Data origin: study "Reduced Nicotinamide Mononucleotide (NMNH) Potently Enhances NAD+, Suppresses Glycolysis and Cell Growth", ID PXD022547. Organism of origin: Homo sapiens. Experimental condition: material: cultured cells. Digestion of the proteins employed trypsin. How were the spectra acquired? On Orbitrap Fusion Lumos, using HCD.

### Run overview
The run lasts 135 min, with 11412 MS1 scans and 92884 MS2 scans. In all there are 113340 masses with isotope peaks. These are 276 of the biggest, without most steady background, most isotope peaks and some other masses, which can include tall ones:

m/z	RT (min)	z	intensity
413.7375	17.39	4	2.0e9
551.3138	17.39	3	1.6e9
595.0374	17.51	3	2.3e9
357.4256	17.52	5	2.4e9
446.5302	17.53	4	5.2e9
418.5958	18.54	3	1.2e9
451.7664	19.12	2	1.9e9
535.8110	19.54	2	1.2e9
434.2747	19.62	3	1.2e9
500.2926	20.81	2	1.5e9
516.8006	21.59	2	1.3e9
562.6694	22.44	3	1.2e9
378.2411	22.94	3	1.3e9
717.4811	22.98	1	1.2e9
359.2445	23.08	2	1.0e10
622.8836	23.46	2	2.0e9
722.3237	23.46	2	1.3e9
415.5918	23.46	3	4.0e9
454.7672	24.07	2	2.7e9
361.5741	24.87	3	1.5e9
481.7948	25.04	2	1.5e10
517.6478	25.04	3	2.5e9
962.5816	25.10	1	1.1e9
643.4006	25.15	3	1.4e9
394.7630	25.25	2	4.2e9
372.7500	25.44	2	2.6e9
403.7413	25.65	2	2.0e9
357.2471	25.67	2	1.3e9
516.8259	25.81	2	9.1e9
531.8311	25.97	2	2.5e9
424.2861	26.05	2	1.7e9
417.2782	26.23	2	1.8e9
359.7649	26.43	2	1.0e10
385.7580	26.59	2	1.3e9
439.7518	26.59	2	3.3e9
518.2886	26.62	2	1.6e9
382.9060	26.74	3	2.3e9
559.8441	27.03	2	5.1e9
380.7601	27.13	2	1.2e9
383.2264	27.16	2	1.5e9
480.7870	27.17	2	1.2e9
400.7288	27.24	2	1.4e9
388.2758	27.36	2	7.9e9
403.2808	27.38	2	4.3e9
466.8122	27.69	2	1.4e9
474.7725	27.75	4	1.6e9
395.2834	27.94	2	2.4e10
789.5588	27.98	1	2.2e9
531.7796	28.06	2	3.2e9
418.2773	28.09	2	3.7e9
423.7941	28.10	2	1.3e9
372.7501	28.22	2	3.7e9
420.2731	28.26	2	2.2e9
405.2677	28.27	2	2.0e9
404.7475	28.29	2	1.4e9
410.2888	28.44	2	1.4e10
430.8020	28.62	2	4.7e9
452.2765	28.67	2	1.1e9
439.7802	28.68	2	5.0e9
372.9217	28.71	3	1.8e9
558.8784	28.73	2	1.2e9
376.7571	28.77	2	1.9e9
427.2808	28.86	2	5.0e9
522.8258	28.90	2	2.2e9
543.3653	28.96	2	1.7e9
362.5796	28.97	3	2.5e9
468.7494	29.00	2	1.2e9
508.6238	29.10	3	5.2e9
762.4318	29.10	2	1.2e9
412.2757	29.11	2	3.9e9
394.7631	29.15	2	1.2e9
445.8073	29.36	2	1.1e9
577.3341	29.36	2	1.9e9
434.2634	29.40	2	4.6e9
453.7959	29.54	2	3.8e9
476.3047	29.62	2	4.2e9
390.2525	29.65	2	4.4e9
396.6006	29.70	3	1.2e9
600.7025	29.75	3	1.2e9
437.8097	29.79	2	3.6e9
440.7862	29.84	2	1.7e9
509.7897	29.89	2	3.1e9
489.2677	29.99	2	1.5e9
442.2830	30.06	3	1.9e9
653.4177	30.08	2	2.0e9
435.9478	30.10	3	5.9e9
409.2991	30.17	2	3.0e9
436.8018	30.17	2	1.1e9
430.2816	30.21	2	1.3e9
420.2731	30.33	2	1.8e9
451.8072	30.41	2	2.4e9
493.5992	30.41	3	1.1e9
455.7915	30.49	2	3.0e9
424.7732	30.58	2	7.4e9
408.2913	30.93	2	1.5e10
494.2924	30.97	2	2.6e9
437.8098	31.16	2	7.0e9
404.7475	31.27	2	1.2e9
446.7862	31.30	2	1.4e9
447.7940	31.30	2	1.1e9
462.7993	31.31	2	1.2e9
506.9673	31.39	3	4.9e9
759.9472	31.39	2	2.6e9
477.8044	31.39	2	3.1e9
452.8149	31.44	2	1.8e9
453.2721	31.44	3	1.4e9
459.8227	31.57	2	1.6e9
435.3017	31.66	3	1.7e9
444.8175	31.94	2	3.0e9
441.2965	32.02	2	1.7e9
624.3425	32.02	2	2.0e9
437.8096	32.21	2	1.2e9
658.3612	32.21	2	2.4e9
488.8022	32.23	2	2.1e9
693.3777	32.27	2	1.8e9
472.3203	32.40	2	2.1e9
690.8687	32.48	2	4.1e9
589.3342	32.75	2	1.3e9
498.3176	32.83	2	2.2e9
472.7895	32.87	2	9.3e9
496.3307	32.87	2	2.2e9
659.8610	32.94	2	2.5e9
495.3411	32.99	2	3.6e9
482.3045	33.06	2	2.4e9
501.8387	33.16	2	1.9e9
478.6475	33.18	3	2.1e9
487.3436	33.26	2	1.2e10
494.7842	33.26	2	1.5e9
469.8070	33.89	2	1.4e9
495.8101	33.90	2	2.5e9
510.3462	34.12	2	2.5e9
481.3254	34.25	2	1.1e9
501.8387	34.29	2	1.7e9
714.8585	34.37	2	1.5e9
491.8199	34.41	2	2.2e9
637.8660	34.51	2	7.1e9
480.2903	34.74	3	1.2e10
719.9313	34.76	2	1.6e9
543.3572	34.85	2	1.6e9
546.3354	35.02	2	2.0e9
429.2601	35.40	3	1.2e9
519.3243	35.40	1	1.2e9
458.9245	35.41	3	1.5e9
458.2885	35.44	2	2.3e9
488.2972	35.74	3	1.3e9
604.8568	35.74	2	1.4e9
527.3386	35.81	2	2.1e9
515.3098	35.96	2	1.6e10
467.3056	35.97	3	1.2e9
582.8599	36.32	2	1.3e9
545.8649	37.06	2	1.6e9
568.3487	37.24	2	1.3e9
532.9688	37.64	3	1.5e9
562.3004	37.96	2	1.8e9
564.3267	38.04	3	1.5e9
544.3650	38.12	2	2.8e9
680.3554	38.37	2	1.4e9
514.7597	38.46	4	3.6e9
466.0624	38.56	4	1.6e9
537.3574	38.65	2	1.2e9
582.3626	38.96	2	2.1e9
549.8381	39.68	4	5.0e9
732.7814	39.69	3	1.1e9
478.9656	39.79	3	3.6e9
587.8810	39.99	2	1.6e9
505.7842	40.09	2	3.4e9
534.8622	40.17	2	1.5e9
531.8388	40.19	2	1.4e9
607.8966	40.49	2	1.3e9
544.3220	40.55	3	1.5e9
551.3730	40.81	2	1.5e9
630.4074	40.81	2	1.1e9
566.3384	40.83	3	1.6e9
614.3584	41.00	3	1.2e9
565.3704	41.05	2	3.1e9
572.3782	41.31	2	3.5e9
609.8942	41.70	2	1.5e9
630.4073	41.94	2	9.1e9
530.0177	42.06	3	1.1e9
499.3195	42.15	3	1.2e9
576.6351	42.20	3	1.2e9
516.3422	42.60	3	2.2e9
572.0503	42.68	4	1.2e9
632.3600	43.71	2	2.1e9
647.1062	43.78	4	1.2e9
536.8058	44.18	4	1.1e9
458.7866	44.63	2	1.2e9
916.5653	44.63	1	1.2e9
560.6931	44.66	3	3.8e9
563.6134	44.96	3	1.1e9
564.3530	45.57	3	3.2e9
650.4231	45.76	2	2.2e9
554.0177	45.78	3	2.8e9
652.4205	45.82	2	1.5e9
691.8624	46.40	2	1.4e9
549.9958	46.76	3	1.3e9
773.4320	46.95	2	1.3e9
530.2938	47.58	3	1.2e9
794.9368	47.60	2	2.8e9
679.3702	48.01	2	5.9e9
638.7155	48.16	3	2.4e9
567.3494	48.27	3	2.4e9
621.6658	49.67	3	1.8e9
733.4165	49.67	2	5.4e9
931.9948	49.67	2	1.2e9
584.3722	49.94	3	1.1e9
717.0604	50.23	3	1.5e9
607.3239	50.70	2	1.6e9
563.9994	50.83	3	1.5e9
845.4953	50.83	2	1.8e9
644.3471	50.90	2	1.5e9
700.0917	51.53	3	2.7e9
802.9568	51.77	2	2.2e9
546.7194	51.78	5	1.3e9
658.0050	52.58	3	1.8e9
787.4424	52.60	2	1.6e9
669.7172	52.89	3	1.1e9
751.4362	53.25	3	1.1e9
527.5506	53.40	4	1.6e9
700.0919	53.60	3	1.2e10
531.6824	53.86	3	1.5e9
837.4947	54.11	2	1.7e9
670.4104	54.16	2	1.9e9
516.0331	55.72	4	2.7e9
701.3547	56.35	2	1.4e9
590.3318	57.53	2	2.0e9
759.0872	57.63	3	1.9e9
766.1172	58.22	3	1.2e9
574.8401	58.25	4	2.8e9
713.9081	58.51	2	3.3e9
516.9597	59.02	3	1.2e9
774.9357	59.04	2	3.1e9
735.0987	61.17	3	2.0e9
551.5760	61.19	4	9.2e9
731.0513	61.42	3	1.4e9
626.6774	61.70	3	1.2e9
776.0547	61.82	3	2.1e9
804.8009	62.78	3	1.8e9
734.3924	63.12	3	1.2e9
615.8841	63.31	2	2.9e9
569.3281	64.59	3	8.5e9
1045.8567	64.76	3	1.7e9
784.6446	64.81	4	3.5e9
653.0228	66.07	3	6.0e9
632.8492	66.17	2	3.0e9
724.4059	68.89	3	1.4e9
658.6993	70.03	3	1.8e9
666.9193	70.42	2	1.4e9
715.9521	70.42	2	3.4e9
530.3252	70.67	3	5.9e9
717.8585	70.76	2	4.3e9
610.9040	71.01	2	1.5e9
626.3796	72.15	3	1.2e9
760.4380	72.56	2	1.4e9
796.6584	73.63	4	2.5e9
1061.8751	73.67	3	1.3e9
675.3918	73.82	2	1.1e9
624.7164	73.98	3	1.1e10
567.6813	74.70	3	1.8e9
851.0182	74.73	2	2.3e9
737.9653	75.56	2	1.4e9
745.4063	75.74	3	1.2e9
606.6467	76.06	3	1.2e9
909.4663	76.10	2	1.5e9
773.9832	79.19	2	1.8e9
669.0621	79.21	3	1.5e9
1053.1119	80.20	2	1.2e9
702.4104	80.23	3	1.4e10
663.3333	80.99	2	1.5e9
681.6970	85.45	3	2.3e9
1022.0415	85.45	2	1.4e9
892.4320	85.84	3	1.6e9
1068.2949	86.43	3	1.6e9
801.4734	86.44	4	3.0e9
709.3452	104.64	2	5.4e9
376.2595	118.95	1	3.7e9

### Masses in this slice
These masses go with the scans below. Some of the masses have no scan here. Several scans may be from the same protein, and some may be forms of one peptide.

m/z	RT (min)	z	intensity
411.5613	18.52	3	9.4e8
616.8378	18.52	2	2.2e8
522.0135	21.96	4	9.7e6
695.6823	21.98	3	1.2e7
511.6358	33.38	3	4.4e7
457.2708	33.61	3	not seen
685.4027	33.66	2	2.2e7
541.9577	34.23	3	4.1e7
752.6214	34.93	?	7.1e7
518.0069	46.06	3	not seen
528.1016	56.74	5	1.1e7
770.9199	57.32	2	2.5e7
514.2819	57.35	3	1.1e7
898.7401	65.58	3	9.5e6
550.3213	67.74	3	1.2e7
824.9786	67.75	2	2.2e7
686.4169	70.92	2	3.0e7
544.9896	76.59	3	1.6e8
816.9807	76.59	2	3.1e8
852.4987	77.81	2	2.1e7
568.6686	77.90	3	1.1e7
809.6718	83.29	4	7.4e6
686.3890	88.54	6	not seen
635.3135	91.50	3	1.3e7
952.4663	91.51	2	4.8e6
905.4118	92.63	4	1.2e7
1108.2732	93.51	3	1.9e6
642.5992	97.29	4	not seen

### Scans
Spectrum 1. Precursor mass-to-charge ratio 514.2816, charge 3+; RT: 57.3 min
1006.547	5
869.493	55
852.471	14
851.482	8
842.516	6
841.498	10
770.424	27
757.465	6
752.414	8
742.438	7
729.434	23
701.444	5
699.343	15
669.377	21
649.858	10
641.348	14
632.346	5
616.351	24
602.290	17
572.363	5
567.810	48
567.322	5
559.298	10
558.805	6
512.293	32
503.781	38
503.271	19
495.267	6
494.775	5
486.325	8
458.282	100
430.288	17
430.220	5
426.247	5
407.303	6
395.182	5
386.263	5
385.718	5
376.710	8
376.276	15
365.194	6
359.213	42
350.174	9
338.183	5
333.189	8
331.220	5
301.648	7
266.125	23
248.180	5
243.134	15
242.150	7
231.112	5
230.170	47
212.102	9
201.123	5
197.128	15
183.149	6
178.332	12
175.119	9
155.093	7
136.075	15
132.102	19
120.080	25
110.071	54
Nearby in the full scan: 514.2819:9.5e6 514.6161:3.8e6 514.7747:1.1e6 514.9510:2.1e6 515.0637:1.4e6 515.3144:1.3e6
Ranking:
1. [TMT6plex]-EVPNTVHQFQL	confident
Peak labels: 110.07 is imm(H); 120.08 is imm(F); 132.10 is y1; 197.13 is int. VP; 201.12 is int. TV; 212.10 is int. PN; 230.17 is tag ion; 242.15 is y2-H2O; 243.13 is y2-NH3; 266.13 is int. HQ; 331.22 is a1; 338.18 is int. TVH; 359.21 is b1; 365.19 is int. VHQ; 430.29 is a2; 458.28 is b2; 494.78 is b7-H2O^2+; 495.27 is b7-NH3^2+; 503.78 is b7^2+; 558.81 is b8-H2O^2+; 559.30 is b8-NH3^2+; 567.81 is b8^2+; 641.35 is b9^2+; 669.38 is b4; 752.41 is b5-H2O; 770.42 is b5; 841.50 is a6; 851.48 is b6-H2O; 852.47 is b6-NH3; 869.49 is b6; 1006.55 is b7

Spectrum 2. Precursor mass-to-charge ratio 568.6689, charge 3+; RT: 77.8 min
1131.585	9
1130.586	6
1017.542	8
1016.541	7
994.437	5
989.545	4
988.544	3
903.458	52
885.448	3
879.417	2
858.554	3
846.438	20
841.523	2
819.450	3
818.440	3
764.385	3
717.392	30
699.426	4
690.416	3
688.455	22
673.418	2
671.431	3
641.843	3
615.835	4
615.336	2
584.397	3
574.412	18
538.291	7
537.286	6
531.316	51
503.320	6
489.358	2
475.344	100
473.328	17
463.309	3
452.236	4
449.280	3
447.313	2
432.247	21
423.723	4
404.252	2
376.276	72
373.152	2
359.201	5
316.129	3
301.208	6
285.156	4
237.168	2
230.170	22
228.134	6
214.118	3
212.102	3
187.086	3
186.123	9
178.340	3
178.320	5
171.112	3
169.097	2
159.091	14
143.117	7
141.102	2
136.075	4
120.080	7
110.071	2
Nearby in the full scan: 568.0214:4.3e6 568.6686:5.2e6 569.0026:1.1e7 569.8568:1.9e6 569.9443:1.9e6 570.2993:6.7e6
Ranking:
1. [TMT6plex]-AMVWEGLNVVK[TMT6plex]	confident
Peak labels: 143.12 is int. GL-CO; 159.09 is imm(W); 171.11 is int. GL; 186.12 is int. NV-CO; 214.12 is int. NV; 228.13 is int. LN; 230.17 is tag ion; 285.16 is int. GLN; 301.21 is b1; 316.13 is int. WE; 373.15 is int. WEG; 376.28 is y1; 404.25 is a2; 432.25 is b2; 475.34 is y2; 503.32 is a3; 531.32 is b3; 574.41 is y3; 671.43 is y4-NH3; 688.46 is y4; 717.39 is b4; 818.44 is a5; 846.44 is b5; 858.55 is y6; 885.45 is b6-H2O; 903.46 is b6; 988.54 is a7; 989.55 is a7 isotope; 1016.54 is b7; 1017.54 is b7 isotope; 1130.59 is b8

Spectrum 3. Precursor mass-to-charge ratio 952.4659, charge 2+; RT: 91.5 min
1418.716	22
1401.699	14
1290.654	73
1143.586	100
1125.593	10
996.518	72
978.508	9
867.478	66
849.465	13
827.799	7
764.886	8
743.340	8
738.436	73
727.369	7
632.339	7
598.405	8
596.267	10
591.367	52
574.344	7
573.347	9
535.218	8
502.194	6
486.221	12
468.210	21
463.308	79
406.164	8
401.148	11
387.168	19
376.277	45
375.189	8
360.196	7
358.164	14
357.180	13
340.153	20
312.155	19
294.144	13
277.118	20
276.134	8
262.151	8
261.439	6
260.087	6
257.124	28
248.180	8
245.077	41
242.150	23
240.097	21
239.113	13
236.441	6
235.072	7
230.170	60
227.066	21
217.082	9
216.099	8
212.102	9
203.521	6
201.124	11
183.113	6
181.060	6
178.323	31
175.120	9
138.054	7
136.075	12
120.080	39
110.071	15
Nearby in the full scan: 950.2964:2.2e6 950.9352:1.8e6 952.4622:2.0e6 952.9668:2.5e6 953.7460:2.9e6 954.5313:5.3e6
Ranking:
1. EDIQQFFEEFQSK[TMT6plex]	confident
Peak labels: 120.08 is imm(F); 216.10 is int. QS; 217.08 is a2; 227.07 is b2-H2O; 230.17 is tag ion; 242.15 is int. IQ; 245.08 is b2; 257.12 is int. QQ; 276.13 is int. QF; 277.12 is int. FE; 340.15 is b3-H2O; 357.18 is int. DIQ; 358.16 is b3; 376.28 is y1; 406.16 is int. FEE; 463.31 is y2; 468.21 is b4-H2O; 486.22 is b4; 574.34 is y3-NH3; 591.37 is y3; 596.27 is b5-H2O; 738.44 is y4; 743.34 is b6-H2O; 764.89 is y10-H2O^2+; 849.47 is y5-H2O; 867.48 is y5; 978.51 is y6-H2O; 996.52 is y6; 1143.59 is y7; 1290.65 is y8; 1401.70 is y9-NH3; 1418.72 is y9

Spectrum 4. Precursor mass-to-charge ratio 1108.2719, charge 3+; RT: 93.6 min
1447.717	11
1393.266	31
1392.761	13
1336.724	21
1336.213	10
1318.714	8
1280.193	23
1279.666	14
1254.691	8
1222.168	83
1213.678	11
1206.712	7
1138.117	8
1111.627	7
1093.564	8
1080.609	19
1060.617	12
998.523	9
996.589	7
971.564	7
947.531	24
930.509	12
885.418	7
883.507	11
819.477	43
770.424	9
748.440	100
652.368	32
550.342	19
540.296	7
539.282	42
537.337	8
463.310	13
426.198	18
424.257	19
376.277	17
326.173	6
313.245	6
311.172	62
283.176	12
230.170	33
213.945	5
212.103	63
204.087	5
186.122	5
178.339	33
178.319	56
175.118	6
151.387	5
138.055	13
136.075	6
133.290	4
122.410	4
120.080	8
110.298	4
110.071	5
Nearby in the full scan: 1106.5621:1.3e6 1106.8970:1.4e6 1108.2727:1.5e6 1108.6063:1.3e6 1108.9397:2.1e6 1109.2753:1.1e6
Ranking:
1. IDPNVLLDPADEK[TMT6plex]LLEEEIQAPTSSK[TMT6plex]	confident
Peak labels: 212.10 is int. PN; 230.17 is tag ion; 311.17 is int. PNV; 326.17 is b3; 376.28 is y1; 424.26 is int. PNVL; 426.20 is int. DPNV; 463.31 is y2; 537.34 is int. PNVLL; 539.28 is b5; 550.34 is y3; 652.37 is b6; 748.44 is y5; 770.42 is int. PADEK[TMT6plex]; 819.48 is y6; 883.51 is int. PADEK[TMT6plex]L; 930.51 is y7-NH3; 947.53 is y7; 1060.62 is y8; 1080.61 is y15^2+; 1138.12 is y16^2+; 1213.68 is y18-NH3^2+; 1222.17 is y18^2+; 1279.67 is y19^2+; 1318.71 is y10; 1336.21 is y20^2+; 1336.72 is b22^2+; 1392.76 is y21^2+; 1393.27 is y21^2+ isotope

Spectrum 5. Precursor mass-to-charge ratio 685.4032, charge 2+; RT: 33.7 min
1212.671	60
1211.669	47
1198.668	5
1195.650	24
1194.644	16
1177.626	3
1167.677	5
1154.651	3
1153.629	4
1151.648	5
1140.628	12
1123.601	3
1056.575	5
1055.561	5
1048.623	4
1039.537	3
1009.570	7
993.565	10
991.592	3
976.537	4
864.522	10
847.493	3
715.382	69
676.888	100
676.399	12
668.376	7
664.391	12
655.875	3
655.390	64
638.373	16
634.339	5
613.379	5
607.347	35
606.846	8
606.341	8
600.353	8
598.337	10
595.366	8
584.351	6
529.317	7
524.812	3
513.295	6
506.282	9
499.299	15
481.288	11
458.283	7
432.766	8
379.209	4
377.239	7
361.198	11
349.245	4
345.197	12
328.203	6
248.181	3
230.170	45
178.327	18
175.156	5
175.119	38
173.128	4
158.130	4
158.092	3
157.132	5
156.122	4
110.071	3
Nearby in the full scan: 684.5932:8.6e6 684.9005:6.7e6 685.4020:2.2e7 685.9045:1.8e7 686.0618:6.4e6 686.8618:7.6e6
Ranking:
1. [TMT6plex]-FEQK[TMT6plex]GFR	confident
Peak labels: 158.09 is y1-NH3; 175.12 is y1; 230.17 is tag ion; 349.25 is a1; 361.20 is y3-H2O; 377.24 is b1; 379.21 is y3; 432.77 is y5^2+; 506.28 is b2; 524.81 is b5^2+; 606.34 is a3; 634.34 is b3; 676.40 is precursor-H2O^2+; 676.89 is precursor-NH3^2+; 847.49 is y5-NH3; 864.52 is y5; 976.54 is y6-NH3; 991.59 is b4; 993.57 is y6; 1048.62 is b5

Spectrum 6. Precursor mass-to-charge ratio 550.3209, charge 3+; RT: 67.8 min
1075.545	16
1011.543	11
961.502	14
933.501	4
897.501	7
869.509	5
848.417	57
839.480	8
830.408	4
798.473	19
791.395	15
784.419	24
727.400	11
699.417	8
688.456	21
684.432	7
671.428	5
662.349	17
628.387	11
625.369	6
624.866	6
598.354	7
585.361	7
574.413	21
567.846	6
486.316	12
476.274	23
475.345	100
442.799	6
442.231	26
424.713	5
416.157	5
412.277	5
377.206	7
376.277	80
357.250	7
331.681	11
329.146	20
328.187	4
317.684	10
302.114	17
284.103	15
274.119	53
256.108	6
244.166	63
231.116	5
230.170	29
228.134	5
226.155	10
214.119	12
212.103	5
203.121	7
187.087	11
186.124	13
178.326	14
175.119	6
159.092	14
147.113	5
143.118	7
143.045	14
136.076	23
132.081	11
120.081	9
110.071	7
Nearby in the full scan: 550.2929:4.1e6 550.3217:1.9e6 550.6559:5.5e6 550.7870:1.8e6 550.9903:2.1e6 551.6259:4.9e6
Against scan 2, this peptide measures about 55.04 Da lighter. Recurring here: scan 2's y1, y2, y3 and y4. Shifted by that mass: scan 2's b2 to 377.21 (b1 here), b3 to 476.27 (b2 here), b4 to 662.35 (b3 here), b5 to 791.40 (b4 here), b6 to 848.42 (b5 here).
Ranking:
1. [TMT6plex]-M[Oxidation]VWEGLNVVK[TMT6plex]	confident
Peak labels: 159.09 is imm(W); 230.17 is tag ion; 376.28 is y1; 377.21 is b1; 412.28 is b2-CH4SO; 475.35 is y2; 476.27 is b2; 574.41 is y3; 598.35 is b3-CH4SO; 662.35 is b3; 671.43 is y4-NH3; 688.46 is y4; 727.40 is b4-CH4SO; 784.42 is b5-CH4SO; 791.40 is b4; 830.41 is b5-H2O; 848.42 is b5; 897.50 is b6-CH4SO; 933.50 is a6; 961.50 is b6; 1011.54 is b7-CH4SO; 1075.55 is b7

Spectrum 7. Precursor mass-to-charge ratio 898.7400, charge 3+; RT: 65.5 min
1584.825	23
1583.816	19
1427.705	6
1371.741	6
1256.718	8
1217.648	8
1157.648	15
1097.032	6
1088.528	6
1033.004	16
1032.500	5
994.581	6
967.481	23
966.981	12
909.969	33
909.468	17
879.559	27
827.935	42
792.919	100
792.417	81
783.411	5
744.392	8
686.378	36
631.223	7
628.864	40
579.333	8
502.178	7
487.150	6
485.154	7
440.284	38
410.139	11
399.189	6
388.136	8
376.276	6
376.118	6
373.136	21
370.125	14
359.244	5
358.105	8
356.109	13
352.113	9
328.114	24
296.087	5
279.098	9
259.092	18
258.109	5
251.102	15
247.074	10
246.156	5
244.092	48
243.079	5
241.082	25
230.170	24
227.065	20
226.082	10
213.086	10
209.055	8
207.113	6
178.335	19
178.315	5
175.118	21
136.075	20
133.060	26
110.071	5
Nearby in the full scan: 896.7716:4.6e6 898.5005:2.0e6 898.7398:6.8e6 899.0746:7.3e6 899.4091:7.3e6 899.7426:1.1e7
Ranking:
1. DQEEEMDYAPDDVYDYK[TMT6plex]IAR	confident
Peak labels: 136.08 is imm(Y); 175.12 is y1; 213.09 is int. PD; 226.08 is b2-H2O; 227.07 is b2-NH3; 230.17 is tag ion; 241.08 is int. EE-H2O; 244.09 is b2; 246.16 is y2; 247.07 is int. MD; 251.10 is int. DY-CO; 258.11 is int. QE; 259.09 is int. EE; 279.10 is int. DY; 328.11 is int. PDD; 356.11 is b3-NH3; 358.11 is int. EMD-H2O; 359.24 is y3; 370.13 is int. EEE-H2O; 373.14 is b3; 376.12 is int. EMD; 388.14 is int. EEE; 410.14 is int. MDY; 440.28 is y5^2+; 485.15 is b4-NH3; 502.18 is b4; 579.33 is y7^2+; 628.86 is y8^2+; 631.22 is b5; 686.38 is y9^2+; 783.41 is y11-H2O^2+; 792.42 is y11^2+; 792.92 is y11^2+ isotope; 827.94 is y12^2+; 879.56 is y5; 909.47 is y13^2+; 909.97 is y13^2+ isotope; 966.98 is y14^2+; 967.48 is y14^2+ isotope; 994.58 is y6; 1032.50 is y15^2+; 1097.03 is y16^2+; 1157.65 is y7; 1256.72 is y8; 1371.74 is y9; 1583.82 is y11; 1584.83 is y11 isotope

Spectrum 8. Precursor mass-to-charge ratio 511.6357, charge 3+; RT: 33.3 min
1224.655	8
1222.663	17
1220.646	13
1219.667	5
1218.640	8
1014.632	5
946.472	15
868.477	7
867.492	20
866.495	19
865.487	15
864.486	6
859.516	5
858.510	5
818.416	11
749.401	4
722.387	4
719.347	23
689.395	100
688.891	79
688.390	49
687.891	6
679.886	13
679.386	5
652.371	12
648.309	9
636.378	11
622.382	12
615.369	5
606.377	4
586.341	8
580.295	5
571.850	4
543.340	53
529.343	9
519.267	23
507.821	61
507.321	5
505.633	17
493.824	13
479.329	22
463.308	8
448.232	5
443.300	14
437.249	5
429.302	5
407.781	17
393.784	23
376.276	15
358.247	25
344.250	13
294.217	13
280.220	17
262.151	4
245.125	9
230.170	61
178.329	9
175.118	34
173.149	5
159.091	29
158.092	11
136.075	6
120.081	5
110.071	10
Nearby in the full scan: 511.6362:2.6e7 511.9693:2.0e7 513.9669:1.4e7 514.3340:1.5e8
Ranking:
1. [TMT6plex]-K[TMT6plex]QVAEAWSR	confident
Peak labels: 158.09 is y1-NH3; 159.09 is imm(W); 175.12 is y1; 230.17 is tag ion; 245.13 is y2-NH3; 262.15 is y2; 294.22 is b1^2+; 358.25 is b2^2+; 407.78 is b3^2+; 443.30 is b4^2+; 448.23 is y3; 505.63 is precursor-H2O^3+; 507.82 is b5^2+; 519.27 is y4; 543.34 is b6^2+; 636.38 is b7^2+; 648.31 is y5; 719.35 is y6; 818.42 is y7; 946.47 is y8; 1014.63 is b5

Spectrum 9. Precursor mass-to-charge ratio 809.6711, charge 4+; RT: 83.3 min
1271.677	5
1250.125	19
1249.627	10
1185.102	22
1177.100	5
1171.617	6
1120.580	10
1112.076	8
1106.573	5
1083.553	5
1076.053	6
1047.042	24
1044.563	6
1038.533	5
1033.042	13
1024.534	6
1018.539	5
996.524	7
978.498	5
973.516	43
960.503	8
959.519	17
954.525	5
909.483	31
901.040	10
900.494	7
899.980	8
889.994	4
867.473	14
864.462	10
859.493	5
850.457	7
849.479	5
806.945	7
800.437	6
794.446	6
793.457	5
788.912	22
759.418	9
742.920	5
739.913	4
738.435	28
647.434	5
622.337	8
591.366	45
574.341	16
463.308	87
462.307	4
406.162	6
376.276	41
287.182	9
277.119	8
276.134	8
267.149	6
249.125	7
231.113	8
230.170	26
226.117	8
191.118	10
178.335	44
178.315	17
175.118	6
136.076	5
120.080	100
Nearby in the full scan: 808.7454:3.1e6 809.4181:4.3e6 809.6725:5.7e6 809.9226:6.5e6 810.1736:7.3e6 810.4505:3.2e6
Relative to scan 3, this peptide measures about 1331.74 Da heavier. The peaks in common include that scan's y1, y2, y3, y4, y5 and y6.
Ranking:
1. FADEGTVVK[TMT6plex]REDIQQFFEEFQSK[TMT6plex]	fairly confident
Peak labels: 120.08 is imm(F); 191.12 is a2; 230.17 is tag ion; 249.13 is int. FE-CO; 276.13 is int. QF; 277.12 is int. FE; 287.18 is y3-H2O^2+; 376.28 is y1; 406.16 is int. FEE; 463.31 is y2; 574.34 is y3-NH3; 591.37 is y3; 738.44 is y4; 788.91 is b12^2+; 850.46 is y5-NH3; 867.47 is y5; 909.48 is b14^2+; 973.52 is b15^2+; 996.52 is y6; 1038.53 is b16-NH3^2+; 1047.04 is b16^2+; 1112.08 is b17-NH3^2+; 1120.58 is b17^2+; 1185.10 is b18^2+; 1249.63 is b19^2+; 1250.13 is b19^2+ isotope

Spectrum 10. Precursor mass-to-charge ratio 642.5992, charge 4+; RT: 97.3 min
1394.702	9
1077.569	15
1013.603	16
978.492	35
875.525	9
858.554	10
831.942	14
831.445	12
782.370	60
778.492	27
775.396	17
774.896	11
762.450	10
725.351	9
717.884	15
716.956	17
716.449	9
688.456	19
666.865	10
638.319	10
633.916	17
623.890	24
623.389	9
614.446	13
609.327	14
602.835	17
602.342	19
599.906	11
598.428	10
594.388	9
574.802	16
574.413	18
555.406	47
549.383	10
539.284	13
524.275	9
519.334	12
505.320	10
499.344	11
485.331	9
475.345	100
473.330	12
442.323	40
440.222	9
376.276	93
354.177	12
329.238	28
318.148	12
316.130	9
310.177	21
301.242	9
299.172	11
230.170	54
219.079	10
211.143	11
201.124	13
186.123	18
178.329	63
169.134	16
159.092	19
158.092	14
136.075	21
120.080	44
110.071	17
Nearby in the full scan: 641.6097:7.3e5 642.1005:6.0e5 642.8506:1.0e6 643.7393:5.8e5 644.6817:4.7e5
Against scan 6, this peptide measures about 918.43 Da heavier. Recurring here: scan 6's y1, y2, y3 and y4. Shifted by that mass: that scan's b2 to 1394.70 (b11 here).
Ranking:
1. [TMT6plex]-YMNSGPVVAM[Oxidation]VWEGLNVVK[TMT6plex]	confident
Peak labels: 136.08 is imm(Y); 159.09 is imm(W); 230.17 is tag ion; 318.15 is int. VAM[Oxidation]; 376.28 is y1; 475.35 is y2; 524.28 is b2; 574.41 is y3; 638.32 is b3; 688.46 is y4; 725.35 is b4; 782.37 is b5; 858.55 is y6; 978.49 is b7; 1077.57 is b8; 1394.70 is b11

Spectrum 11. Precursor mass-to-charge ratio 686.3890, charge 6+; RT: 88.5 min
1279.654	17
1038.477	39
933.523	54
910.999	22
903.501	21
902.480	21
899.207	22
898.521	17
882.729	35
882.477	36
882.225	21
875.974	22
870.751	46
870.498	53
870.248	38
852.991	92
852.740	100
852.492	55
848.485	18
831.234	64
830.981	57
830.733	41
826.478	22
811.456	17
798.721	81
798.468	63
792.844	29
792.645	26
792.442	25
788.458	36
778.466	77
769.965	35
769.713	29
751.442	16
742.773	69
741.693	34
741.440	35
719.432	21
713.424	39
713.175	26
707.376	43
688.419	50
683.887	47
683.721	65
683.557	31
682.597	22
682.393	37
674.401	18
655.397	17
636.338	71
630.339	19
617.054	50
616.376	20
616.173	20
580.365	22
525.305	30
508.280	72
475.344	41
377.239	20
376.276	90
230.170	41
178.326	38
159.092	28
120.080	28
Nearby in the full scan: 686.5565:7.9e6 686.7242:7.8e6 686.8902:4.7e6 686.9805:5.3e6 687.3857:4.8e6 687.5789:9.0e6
Ranking:
1. [TMT6plex]-FMQASEDLLK[TMT6plex]EHYVDLK[TMT6plex]DRPFFAGLVK[TMT6plex]	confident
Peak labels: 120.08 is imm(F); 230.17 is tag ion; 376.28 is y1; 377.24 is b1; 475.34 is y2; 508.28 is b2; 617.05 is y12^3+; 636.34 is b3; 655.40 is y13^3+; 683.56 is precursor-NH3^6+; 683.72 is precursor-NH3^6+ isotope; 683.89 is precursor-NH3^6+ 2nd isotope; 688.42 is y14^3+; 707.38 is b4; 742.77 is y15^3+; 788.46 is y16^3+; 811.46 is b10^2+; 875.97 is b11^2+; 1038.48 is b7
Probably mixed in: [TMT6plex]-TIQFVDWC[Carbamidomethyl]PTGFK[TMT6plex]/3 at m/z 686.37, with 580.37 is y3; 719.43 is b4; 778.47 is y5; 933.52 is b6

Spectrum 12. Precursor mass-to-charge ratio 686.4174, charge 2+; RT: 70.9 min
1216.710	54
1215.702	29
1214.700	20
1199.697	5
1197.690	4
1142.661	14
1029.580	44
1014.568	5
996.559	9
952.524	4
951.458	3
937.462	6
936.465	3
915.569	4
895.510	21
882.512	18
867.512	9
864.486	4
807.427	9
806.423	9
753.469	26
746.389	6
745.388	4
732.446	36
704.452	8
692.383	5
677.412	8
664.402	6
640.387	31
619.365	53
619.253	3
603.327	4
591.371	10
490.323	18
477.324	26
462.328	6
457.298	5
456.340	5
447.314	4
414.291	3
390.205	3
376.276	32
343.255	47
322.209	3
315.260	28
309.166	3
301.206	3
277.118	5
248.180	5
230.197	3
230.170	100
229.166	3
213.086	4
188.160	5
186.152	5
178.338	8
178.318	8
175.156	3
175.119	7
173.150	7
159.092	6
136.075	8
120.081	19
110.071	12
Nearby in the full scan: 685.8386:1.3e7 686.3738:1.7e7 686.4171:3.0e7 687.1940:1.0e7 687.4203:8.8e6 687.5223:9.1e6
Ranking:
1. [TMT6plex]-LFELYTK[TMT6plex]	confident
Peak labels: 120.08 is imm(F); 136.08 is imm(Y); 230.17 is tag ion; 277.12 is int. FE; 315.26 is a1; 343.26 is b1; 376.28 is y1; 390.21 is int. FEL; 462.33 is a2; 477.32 is y2; 490.32 is b2; 591.37 is a3; 619.37 is b3; 640.39 is y3; 677.41 is precursor-H2O^2+; 704.45 is a4; 732.45 is b4; 753.47 is y4; 867.51 is a5; 882.51 is y5; 895.51 is b5; 996.56 is b6; 1029.58 is y6

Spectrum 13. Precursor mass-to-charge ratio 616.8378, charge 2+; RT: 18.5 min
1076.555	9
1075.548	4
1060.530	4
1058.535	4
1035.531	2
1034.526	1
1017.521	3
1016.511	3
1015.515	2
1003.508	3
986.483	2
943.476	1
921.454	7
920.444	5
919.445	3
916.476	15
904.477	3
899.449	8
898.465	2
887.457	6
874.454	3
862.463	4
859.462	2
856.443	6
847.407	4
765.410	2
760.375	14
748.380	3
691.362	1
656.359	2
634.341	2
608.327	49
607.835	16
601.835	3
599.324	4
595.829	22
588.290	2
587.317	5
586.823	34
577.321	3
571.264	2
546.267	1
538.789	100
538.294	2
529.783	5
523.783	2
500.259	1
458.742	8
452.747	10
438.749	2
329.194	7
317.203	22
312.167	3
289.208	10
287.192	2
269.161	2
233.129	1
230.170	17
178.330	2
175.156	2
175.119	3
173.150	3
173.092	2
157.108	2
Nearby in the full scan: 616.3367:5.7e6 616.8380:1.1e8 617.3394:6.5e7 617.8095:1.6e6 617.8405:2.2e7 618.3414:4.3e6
Ranking:
1. [TMT6plex]-SPYGGGRPGR	confident
Peak labels: 157.11 is y1-H2O; 175.12 is y1; 230.17 is tag ion; 289.21 is a1; 312.17 is y3-NH3; 317.20 is b1; 329.19 is y3; 452.75 is b7^2+; 458.74 is y9^2+; 529.78 is b9^2+; 577.32 is b3; 588.29 is int. PYGGGR; 607.84 is precursor-H2O^2+; 608.33 is precursor-NH3^2+; 634.34 is b4; 656.36 is y7; 691.36 is b5; 748.38 is b6; 887.46 is b7-NH3; 899.45 is y9-NH3; 904.48 is b7; 916.48 is y9

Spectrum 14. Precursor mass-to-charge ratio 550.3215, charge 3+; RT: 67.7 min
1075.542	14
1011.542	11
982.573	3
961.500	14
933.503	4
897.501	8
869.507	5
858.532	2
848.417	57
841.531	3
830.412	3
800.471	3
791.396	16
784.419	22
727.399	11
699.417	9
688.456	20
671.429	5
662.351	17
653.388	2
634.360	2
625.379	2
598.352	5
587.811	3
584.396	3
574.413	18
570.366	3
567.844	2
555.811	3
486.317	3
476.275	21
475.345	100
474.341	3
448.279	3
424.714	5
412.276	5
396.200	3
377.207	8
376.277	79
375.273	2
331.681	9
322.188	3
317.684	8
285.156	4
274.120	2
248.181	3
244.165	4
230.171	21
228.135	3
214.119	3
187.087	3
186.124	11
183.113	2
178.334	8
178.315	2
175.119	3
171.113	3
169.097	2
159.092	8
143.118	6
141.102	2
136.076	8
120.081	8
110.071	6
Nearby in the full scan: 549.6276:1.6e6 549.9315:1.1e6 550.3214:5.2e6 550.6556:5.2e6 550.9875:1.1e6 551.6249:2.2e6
Same precursor as scan 6 and at about the same time. The peaks in common include scan 6's b4, b5, b6, b7, y1, y2, y3 and y4.
Ranking:
1. [TMT6plex]-M[Oxidation]VWEGLNVVK[TMT6plex]	confident
Peak labels: 143.12 is int. GL-CO; 159.09 is imm(W); 171.11 is int. GL; 186.12 is int. NV-CO; 214.12 is int. NV; 228.14 is int. LN; 230.17 is tag ion; 285.16 is int. GLN; 376.28 is y1; 377.21 is b1; 412.28 is b2-CH4SO; 448.28 is a2; 475.35 is y2; 476.28 is b2; 574.41 is y3; 598.35 is b3-CH4SO; 634.36 is a3; 662.35 is b3; 671.43 is y4-NH3; 688.46 is y4; 727.40 is b4-CH4SO; 784.42 is b5-CH4SO; 791.40 is b4; 830.41 is b5-H2O; 841.53 is y6-NH3; 848.42 is b5; 897.50 is b6-CH4SO; 933.50 is a6; 961.50 is b6; 1011.54 is b7-CH4SO; 1075.54 is b7

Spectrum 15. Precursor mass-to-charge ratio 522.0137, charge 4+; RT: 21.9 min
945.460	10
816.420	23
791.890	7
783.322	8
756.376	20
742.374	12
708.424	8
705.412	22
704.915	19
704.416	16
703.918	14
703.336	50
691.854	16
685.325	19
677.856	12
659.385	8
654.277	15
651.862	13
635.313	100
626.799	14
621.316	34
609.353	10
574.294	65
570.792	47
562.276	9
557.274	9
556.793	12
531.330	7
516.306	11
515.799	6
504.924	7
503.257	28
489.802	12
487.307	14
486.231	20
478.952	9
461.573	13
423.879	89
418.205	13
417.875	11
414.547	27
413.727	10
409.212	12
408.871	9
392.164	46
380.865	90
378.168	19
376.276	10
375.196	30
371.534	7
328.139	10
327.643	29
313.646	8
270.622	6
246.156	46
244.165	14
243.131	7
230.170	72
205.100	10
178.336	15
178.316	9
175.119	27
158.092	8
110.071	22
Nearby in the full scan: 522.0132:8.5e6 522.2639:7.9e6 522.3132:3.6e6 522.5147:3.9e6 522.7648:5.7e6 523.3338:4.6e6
Ranking:
1. HRDMNEK[TMT6plex]ELEAQEAR	confident
Peak labels: 110.07 is imm(H); 158.09 is y1-NH3; 175.12 is y1; 205.10 is b3^2+; 230.17 is tag ion; 246.16 is y2; 270.62 is b4^2+; 327.64 is b5^2+; 375.20 is y3; 380.87 is b7^3+; 392.16 is b6^2+; 423.88 is b8^3+; 461.57 is b9^3+; 486.23 is y4-NH3; 487.31 is int. EK[TMT6plex]; 503.26 is y4; 562.28 is b7-NH3^2+; 570.79 is b7^2+; 574.29 is y5; 626.80 is b8-NH3^2+; 635.31 is b8^2+; 651.86 is y9^2+; 654.28 is b5; 685.33 is y6-H2O; 691.85 is b9^2+; 703.34 is y6; 756.38 is b10^2+; 783.32 is b6; 791.89 is b11^2+; 816.42 is y7; 945.46 is y8

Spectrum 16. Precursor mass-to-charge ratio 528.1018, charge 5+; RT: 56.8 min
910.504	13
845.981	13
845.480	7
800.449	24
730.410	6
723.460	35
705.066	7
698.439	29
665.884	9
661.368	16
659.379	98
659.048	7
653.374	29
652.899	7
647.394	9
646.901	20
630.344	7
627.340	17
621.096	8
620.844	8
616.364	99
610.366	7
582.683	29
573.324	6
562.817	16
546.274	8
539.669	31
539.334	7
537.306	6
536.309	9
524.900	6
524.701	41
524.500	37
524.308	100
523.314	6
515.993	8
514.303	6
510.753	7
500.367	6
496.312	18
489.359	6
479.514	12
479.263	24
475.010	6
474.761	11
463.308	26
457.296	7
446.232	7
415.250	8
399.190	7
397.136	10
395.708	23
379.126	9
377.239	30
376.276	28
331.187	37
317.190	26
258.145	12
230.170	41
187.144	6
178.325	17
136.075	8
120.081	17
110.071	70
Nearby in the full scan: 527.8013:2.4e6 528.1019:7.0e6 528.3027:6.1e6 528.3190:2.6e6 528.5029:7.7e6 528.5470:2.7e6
Ranking:
1. [TMT6plex]-FFHETEAPRPK[TMT6plex]DFLSK[TMT6plex]	confident
Peak labels: 110.07 is imm(H); 120.08 is imm(F); 230.17 is tag ion; 331.19 is b3^2+; 376.28 is y1; 377.24 is b1; 395.71 is b4^2+; 399.19 is int. TEAP; 446.23 is b5^2+; 463.31 is y2; 496.31 is a2; 510.75 is b6^2+; 515.99 is y9^3+; 524.31 is b2; 524.50 is precursor-H2O^5+; 524.70 is precursor-NH3^5+; 524.90 is precursor-NH3^5+ isotope; 539.67 is y10^3+; 546.27 is b7^2+; 582.68 is y11^3+; 616.36 is y12^3+; 646.90 is y7^2+; 659.38 is y13^3+; 661.37 is b3; 705.07 is y14^3+; 723.46 is y4

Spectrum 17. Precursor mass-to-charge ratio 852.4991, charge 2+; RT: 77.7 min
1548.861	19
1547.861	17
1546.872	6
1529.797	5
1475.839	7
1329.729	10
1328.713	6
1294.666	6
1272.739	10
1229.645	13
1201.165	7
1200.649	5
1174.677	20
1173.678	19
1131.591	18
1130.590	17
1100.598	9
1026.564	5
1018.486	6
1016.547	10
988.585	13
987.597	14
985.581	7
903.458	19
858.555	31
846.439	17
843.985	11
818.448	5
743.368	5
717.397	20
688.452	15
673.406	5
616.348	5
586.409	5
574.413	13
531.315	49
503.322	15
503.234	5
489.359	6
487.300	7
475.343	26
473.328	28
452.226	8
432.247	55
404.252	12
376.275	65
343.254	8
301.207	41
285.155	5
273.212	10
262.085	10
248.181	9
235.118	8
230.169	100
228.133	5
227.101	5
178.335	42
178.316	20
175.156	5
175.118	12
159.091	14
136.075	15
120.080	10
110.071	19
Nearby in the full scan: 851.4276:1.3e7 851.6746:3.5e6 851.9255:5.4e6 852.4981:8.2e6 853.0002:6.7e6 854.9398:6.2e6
Same neutral mass as scan 2, in a different charge state and at about the same time. The peaks in common include scan 2's b6, b7, b8, y1, y2, y3, y4 and y6.
Ranking:
1. [TMT6plex]-AMVWEGLNVVK[TMT6plex]	confident
Peak labels: 159.09 is imm(W); 228.13 is int. LN; 230.17 is tag ion; 273.21 is a1; 285.16 is int. GLN; 301.21 is b1; 376.28 is y1; 404.25 is a2; 432.25 is b2; 475.34 is y2; 503.32 is a3; 531.32 is b3; 574.41 is y3; 688.45 is y4; 717.40 is b4; 818.45 is a5; 843.99 is precursor-NH3^2+; 846.44 is b5; 858.56 is y6; 903.46 is b6; 987.60 is y7; 1016.55 is b7; 1130.59 is b8; 1131.59 is b8 isotope; 1173.68 is y8; 1174.68 is y8 isotope; 1229.65 is b9; 1272.74 is y9; 1328.71 is b10

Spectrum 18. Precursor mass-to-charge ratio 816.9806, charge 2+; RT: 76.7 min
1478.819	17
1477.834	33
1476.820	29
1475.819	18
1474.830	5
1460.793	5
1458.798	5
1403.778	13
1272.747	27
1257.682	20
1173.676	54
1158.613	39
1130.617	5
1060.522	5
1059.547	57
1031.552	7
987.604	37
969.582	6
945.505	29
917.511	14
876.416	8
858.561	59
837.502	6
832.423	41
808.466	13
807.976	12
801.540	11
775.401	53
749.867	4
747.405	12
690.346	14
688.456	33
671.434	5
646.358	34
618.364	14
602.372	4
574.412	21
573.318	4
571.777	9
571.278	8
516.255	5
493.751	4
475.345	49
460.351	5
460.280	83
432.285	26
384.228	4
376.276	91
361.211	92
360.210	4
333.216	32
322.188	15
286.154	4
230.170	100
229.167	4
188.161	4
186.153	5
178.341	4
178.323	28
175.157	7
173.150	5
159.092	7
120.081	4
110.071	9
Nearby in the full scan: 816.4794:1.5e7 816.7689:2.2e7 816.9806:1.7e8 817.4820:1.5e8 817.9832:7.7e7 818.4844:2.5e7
Compared with scan 6, the neutral mass is about 15.99 Da lighter. Recurring here: scan 6's y1, y2, y3 and y4. Moved by the same mass: scan 6's b1 to 361.21, b2 to 460.28, b3 to 646.36, b4 to 775.40, b5 to 832.42.
Ranking:
1. [TMT6plex]-MVWEGLNVVK[TMT6plex]	confident
Peak labels: 159.09 is imm(W); 230.17 is tag ion; 286.15 is int. VW; 333.22 is a1; 361.21 is b1; 376.28 is y1; 432.29 is a2; 460.28 is b2; 475.35 is y2; 574.41 is y3; 618.36 is a3; 646.36 is b3; 671.43 is y4-NH3; 688.46 is y4; 747.41 is a4; 775.40 is b4; 801.54 is y5; 807.98 is precursor-H2O^2+; 808.47 is precursor-NH3^2+; 832.42 is b5; 858.56 is y6; 917.51 is a6; 945.51 is b6; 987.60 is y7; 1031.55 is a7; 1059.55 is b7; 1130.62 is a8; 1158.61 is b8; 1173.68 is y8; 1257.68 is b9; 1272.75 is y9

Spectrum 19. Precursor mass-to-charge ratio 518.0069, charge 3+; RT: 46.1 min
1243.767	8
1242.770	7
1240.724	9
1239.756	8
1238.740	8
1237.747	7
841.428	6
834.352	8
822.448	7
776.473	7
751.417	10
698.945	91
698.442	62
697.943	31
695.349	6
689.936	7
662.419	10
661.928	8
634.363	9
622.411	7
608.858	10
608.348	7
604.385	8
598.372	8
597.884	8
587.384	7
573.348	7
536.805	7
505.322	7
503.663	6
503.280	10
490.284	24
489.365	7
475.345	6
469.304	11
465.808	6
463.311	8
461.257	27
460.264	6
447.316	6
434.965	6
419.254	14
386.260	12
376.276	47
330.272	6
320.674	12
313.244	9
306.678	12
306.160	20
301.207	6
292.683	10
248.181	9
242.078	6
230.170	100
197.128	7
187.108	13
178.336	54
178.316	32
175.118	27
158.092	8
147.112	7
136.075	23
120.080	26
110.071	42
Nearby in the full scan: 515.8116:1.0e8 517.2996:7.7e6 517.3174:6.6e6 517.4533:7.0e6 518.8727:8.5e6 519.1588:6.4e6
Ranking:
1. [TMT6plex]-ETLK[TMT6plex]FVK[TMT6plex]	leaning
Peak labels: 120.08 is imm(F); 230.17 is tag ion; 376.28 is y1; 460.26 is b2; 465.81 is b4^2+; 475.35 is y2; 573.35 is b3; 622.41 is y3

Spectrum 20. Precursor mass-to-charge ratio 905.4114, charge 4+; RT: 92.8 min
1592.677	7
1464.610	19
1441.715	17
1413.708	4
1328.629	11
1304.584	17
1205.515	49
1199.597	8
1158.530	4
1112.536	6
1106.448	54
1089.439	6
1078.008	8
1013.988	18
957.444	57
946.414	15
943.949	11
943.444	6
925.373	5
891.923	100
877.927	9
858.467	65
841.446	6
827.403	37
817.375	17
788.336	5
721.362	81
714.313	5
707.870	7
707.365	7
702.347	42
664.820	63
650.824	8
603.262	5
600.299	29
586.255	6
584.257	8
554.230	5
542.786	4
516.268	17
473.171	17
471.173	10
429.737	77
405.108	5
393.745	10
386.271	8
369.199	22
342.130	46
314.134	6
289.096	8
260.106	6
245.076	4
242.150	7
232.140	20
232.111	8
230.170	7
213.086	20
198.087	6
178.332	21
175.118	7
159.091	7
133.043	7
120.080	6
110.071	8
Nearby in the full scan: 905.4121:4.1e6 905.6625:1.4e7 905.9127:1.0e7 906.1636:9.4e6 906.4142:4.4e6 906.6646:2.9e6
Ranking:
1. [TMT6plex]-RPYPDPEDEIPDEMIQC[Carbamidomethyl]VVC[Carbamidomethyl]EDWFHGR	confident
Peak labels: 110.07 is imm(H); 120.08 is imm(F); 133.04 is imm(C(cam)); 159.09 is imm(W); 175.12 is y1; 213.09 is int. PD; 230.17 is tag ion; 232.11 is int. C[Carbamidomethyl]V-CO; 232.14 is y2; 242.15 is int. IQ; 245.08 is int. ED; 260.11 is int. C[Carbamidomethyl]V; 289.10 is int. QC[Carbamidomethyl]; 342.13 is int. DPE; 369.20 is y3; 386.27 is b1; 405.11 is int. C[Carbamidomethyl]ED; 429.74 is b5^2+; 471.17 is int. PEDE; 473.17 is int. PDEM; 516.27 is y4; 542.79 is b7^2+; 584.26 is int. PEDEI; 586.26 is int. PDEMI; 600.30 is b8^2+; 603.26 is y9^2+; 664.82 is b9^2+; 702.35 is y5; 714.31 is int. PDEMIQ; 721.36 is b10^2+; 817.38 is y6; 827.40 is b12^2+; 841.45 is b5-NH3; 858.47 is b5; 891.92 is b13^2+; 946.41 is y7; 957.44 is b14^2+; 1013.99 is b15^2+; 1078.01 is b16^2+; 1106.45 is y8; 1199.60 is b8; 1205.52 is y9; 1304.58 is y10; 1328.63 is b9; 1441.72 is b10; 1464.61 is y11; 1592.68 is y12

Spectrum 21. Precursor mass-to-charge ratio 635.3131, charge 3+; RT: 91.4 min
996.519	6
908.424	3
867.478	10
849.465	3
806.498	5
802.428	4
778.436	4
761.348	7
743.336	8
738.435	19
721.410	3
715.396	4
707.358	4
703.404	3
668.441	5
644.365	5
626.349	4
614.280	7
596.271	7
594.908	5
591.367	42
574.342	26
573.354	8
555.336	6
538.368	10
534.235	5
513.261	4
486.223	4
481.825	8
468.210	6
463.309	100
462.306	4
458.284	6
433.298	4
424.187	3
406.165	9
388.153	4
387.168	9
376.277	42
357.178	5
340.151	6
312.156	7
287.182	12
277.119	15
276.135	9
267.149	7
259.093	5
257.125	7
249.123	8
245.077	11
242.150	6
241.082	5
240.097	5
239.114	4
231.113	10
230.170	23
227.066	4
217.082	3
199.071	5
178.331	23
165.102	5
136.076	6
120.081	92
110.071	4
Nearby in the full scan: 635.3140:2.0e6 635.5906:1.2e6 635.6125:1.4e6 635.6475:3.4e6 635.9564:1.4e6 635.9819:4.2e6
The same neutral mass as scan 3, in a different charge state and at about the same time. Shared peaks include that scan's b2, b4, y1, y2, y3, y4, y5 and y6.
Ranking:
1. EDIQQFFEEFQSK[TMT6plex]	confident
Peak labels: 120.08 is imm(F); 217.08 is a2; 227.07 is b2-H2O; 230.17 is tag ion; 241.08 is int. EE-H2O; 242.15 is int. IQ; 245.08 is b2; 249.12 is int. FE-CO; 257.13 is int. QQ; 259.09 is int. EE; 276.14 is int. QF; 277.12 is int. FE; 287.18 is y3-H2O^2+; 340.15 is b3-H2O; 357.18 is int. DIQ; 376.28 is y1; 424.19 is int. FFE; 463.31 is y2; 468.21 is b4-H2O; 486.22 is b4; 573.35 is y3-H2O; 574.34 is y3-NH3; 591.37 is y3; 596.27 is b5-H2O; 614.28 is b5; 721.41 is y4-NH3; 738.44 is y4; 743.34 is b6-H2O; 761.35 is b6; 849.47 is y5-H2O; 867.48 is y5; 908.42 is b7; 996.52 is y6

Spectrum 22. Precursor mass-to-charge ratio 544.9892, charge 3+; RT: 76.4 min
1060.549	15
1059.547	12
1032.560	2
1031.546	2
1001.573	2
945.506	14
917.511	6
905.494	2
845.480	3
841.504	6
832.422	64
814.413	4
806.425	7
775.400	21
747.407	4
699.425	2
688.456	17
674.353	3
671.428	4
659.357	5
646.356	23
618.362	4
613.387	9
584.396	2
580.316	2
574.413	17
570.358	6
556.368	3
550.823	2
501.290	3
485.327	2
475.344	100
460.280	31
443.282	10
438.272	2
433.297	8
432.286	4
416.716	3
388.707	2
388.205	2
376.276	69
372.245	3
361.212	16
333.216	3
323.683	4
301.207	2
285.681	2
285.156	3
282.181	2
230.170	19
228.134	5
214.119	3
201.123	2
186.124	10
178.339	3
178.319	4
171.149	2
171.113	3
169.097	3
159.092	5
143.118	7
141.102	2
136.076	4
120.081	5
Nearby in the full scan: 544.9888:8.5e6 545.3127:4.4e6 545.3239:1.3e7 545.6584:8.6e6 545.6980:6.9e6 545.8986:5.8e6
The same neutral mass as scan 18, in a different charge state and at about the same time. The peaks in common include that scan's b4, b5, b6, b7, y1, y2, y3 and y4.
Ranking:
1. [TMT6plex]-MVWEGLNVVK[TMT6plex]	confident
Peak labels: 143.12 is int. GL-CO; 159.09 is imm(W); 171.11 is int. GL; 186.12 is int. NV-CO; 214.12 is int. NV; 228.13 is int. LN; 230.17 is tag ion; 285.16 is int. GLN; 333.22 is a1; 361.21 is b1; 376.28 is y1; 432.29 is a2; 460.28 is b2; 475.34 is y2; 574.41 is y3; 618.36 is a3; 646.36 is b3; 671.43 is y4-NH3; 688.46 is y4; 747.41 is a4; 775.40 is b4; 814.41 is b5-H2O; 832.42 is b5; 917.51 is a6; 945.51 is b6; 1059.55 is b7; 1060.55 is b7 isotope

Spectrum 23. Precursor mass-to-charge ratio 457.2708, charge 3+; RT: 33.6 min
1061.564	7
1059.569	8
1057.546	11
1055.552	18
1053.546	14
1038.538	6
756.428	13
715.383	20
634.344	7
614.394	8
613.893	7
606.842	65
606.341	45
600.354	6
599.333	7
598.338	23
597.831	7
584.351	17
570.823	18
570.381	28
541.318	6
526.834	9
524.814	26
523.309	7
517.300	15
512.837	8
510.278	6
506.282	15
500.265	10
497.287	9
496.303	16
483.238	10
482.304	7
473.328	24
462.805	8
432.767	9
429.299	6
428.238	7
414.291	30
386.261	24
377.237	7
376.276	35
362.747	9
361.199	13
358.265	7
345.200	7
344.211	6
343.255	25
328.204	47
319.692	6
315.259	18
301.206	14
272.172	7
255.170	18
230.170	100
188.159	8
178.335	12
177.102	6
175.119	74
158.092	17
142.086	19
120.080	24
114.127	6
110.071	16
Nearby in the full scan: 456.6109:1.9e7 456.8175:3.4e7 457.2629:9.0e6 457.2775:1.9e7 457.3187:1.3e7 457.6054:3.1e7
The same neutral mass as scan 5, in a different charge state and at about the same time. The peaks in common include scan 5's b1, b2, b3, b5^2+, y1 and y5^2+.
Ranking:
1. [TMT6plex]-FEQK[TMT6plex]GFR	confident
Peak labels: 120.08 is imm(F); 158.09 is y1-NH3; 175.12 is y1; 230.17 is tag ion; 361.20 is y3-H2O; 377.24 is b1; 432.77 is y5^2+; 496.30 is b4^2+; 497.29 is y6^2+; 506.28 is b2; 524.81 is b5^2+; 606.34 is a3; 634.34 is b3

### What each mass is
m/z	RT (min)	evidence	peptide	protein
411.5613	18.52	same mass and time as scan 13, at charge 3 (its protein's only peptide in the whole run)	[TMT6plex]-SPYGGGRPGR	RPS9 (rests on one peptide)
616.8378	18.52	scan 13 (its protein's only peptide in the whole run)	[TMT6plex]-SPYGGGRPGR	RPS9 (rests on one peptide)
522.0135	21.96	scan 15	HRDMNEK[TMT6plex]ELEAQEAR	PAF1
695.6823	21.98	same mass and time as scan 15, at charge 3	HRDMNEK[TMT6plex]ELEAQEAR	PAF1
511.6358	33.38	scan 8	[TMT6plex]-K[TMT6plex]QVAEAWSR	OGFOD1
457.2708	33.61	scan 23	[TMT6plex]-FEQK[TMT6plex]GFR	NME2 (or a close relative)
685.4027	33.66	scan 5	[TMT6plex]-FEQK[TMT6plex]GFR	NME2 (or a close relative)
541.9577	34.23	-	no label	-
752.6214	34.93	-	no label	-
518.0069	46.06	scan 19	[TMT6plex]-ETLK[TMT6plex]FVK[TMT6plex] (uncertain)	OGFOD1, if the peptide is right
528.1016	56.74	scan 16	[TMT6plex]-FFHETEAPRPK[TMT6plex]DFLSK[TMT6plex]	NDUFA6
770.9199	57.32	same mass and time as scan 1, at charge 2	[TMT6plex]-EVPNTVHQFQL	NDUFA6
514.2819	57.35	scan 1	[TMT6plex]-EVPNTVHQFQL	NDUFA6
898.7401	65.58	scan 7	DQEEEMDYAPDDVYDYK[TMT6plex]IAR	PAF1
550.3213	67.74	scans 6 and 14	[TMT6plex]-M[Oxidation]VWEGLNVVK[TMT6plex]	NME2 (or a close relative)
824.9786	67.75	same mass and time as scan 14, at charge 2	[TMT6plex]-M[Oxidation]VWEGLNVVK[TMT6plex]	NME2 (or a close relative)
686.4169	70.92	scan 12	[TMT6plex]-LFELYTK[TMT6plex]	UBR7
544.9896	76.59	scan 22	[TMT6plex]-MVWEGLNVVK[TMT6plex]	NME2 (or a close relative)
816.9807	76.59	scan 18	[TMT6plex]-MVWEGLNVVK[TMT6plex]	NME2 (or a close relative)
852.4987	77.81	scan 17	[TMT6plex]-AMVWEGLNVVK[TMT6plex]	NME2 (or a close relative)
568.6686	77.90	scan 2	[TMT6plex]-AMVWEGLNVVK[TMT6plex]	NME2 (or a close relative)
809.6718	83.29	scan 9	FADEGTVVK[TMT6plex]REDIQQFFEEFQSK[TMT6plex]	UBR7
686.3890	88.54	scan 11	[TMT6plex]-FMQASEDLLK[TMT6plex]EHYVDLK[TMT6plex]DRPFFAGLVK[TMT6plex]	a variant or close relative of NME2
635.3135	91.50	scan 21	EDIQQFFEEFQSK[TMT6plex]	UBR7
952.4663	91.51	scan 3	EDIQQFFEEFQSK[TMT6plex]	UBR7
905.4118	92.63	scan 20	[TMT6plex]-RPYPDPEDEIPDEMIQC[Carbamidomethyl]VVC[Carbamidomethyl]EDWFHGR	UBR7
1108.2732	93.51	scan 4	IDPNVLLDPADEK[TMT6plex]LLEEEIQAPTSSK[TMT6plex]	PAF1
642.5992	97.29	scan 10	[TMT6plex]-YMNSGPVVAM[Oxidation]VWEGLNVVK[TMT6plex]	NME2 (or a close relative)

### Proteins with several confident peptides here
- Scans 1 and 16: 2 peptides of NADH dehydrogenase [ubiquinone] 1 alpha subcomplex subunit 6 (NDUFA6, P56556). These scans cover residues 42-52 and 106-121 of its 128 residues.
- Scans 2, 5, 6, 10, 11, 14, 17, 18, 22 and 23: 5 peptides of Nucleoside diphosphate kinase B (NME2, P22392) or of its close relatives.
- Scans 3, 9, 12, 20 and 21: 4 peptides of Putative E3 ubiquitin-protein ligase UBR7 (UBR7, Q8N806). These scans cover residues 88-94, 139-165 and 390-412 of its 425 residues.
- Scans 4, 7 and 15: 3 peptides of RNA polymerase II-associated factor 1 homolog (PAF1, Q8N7H5). These scans cover residues 94-119, 274-293 and 353-367 of its 531 residues.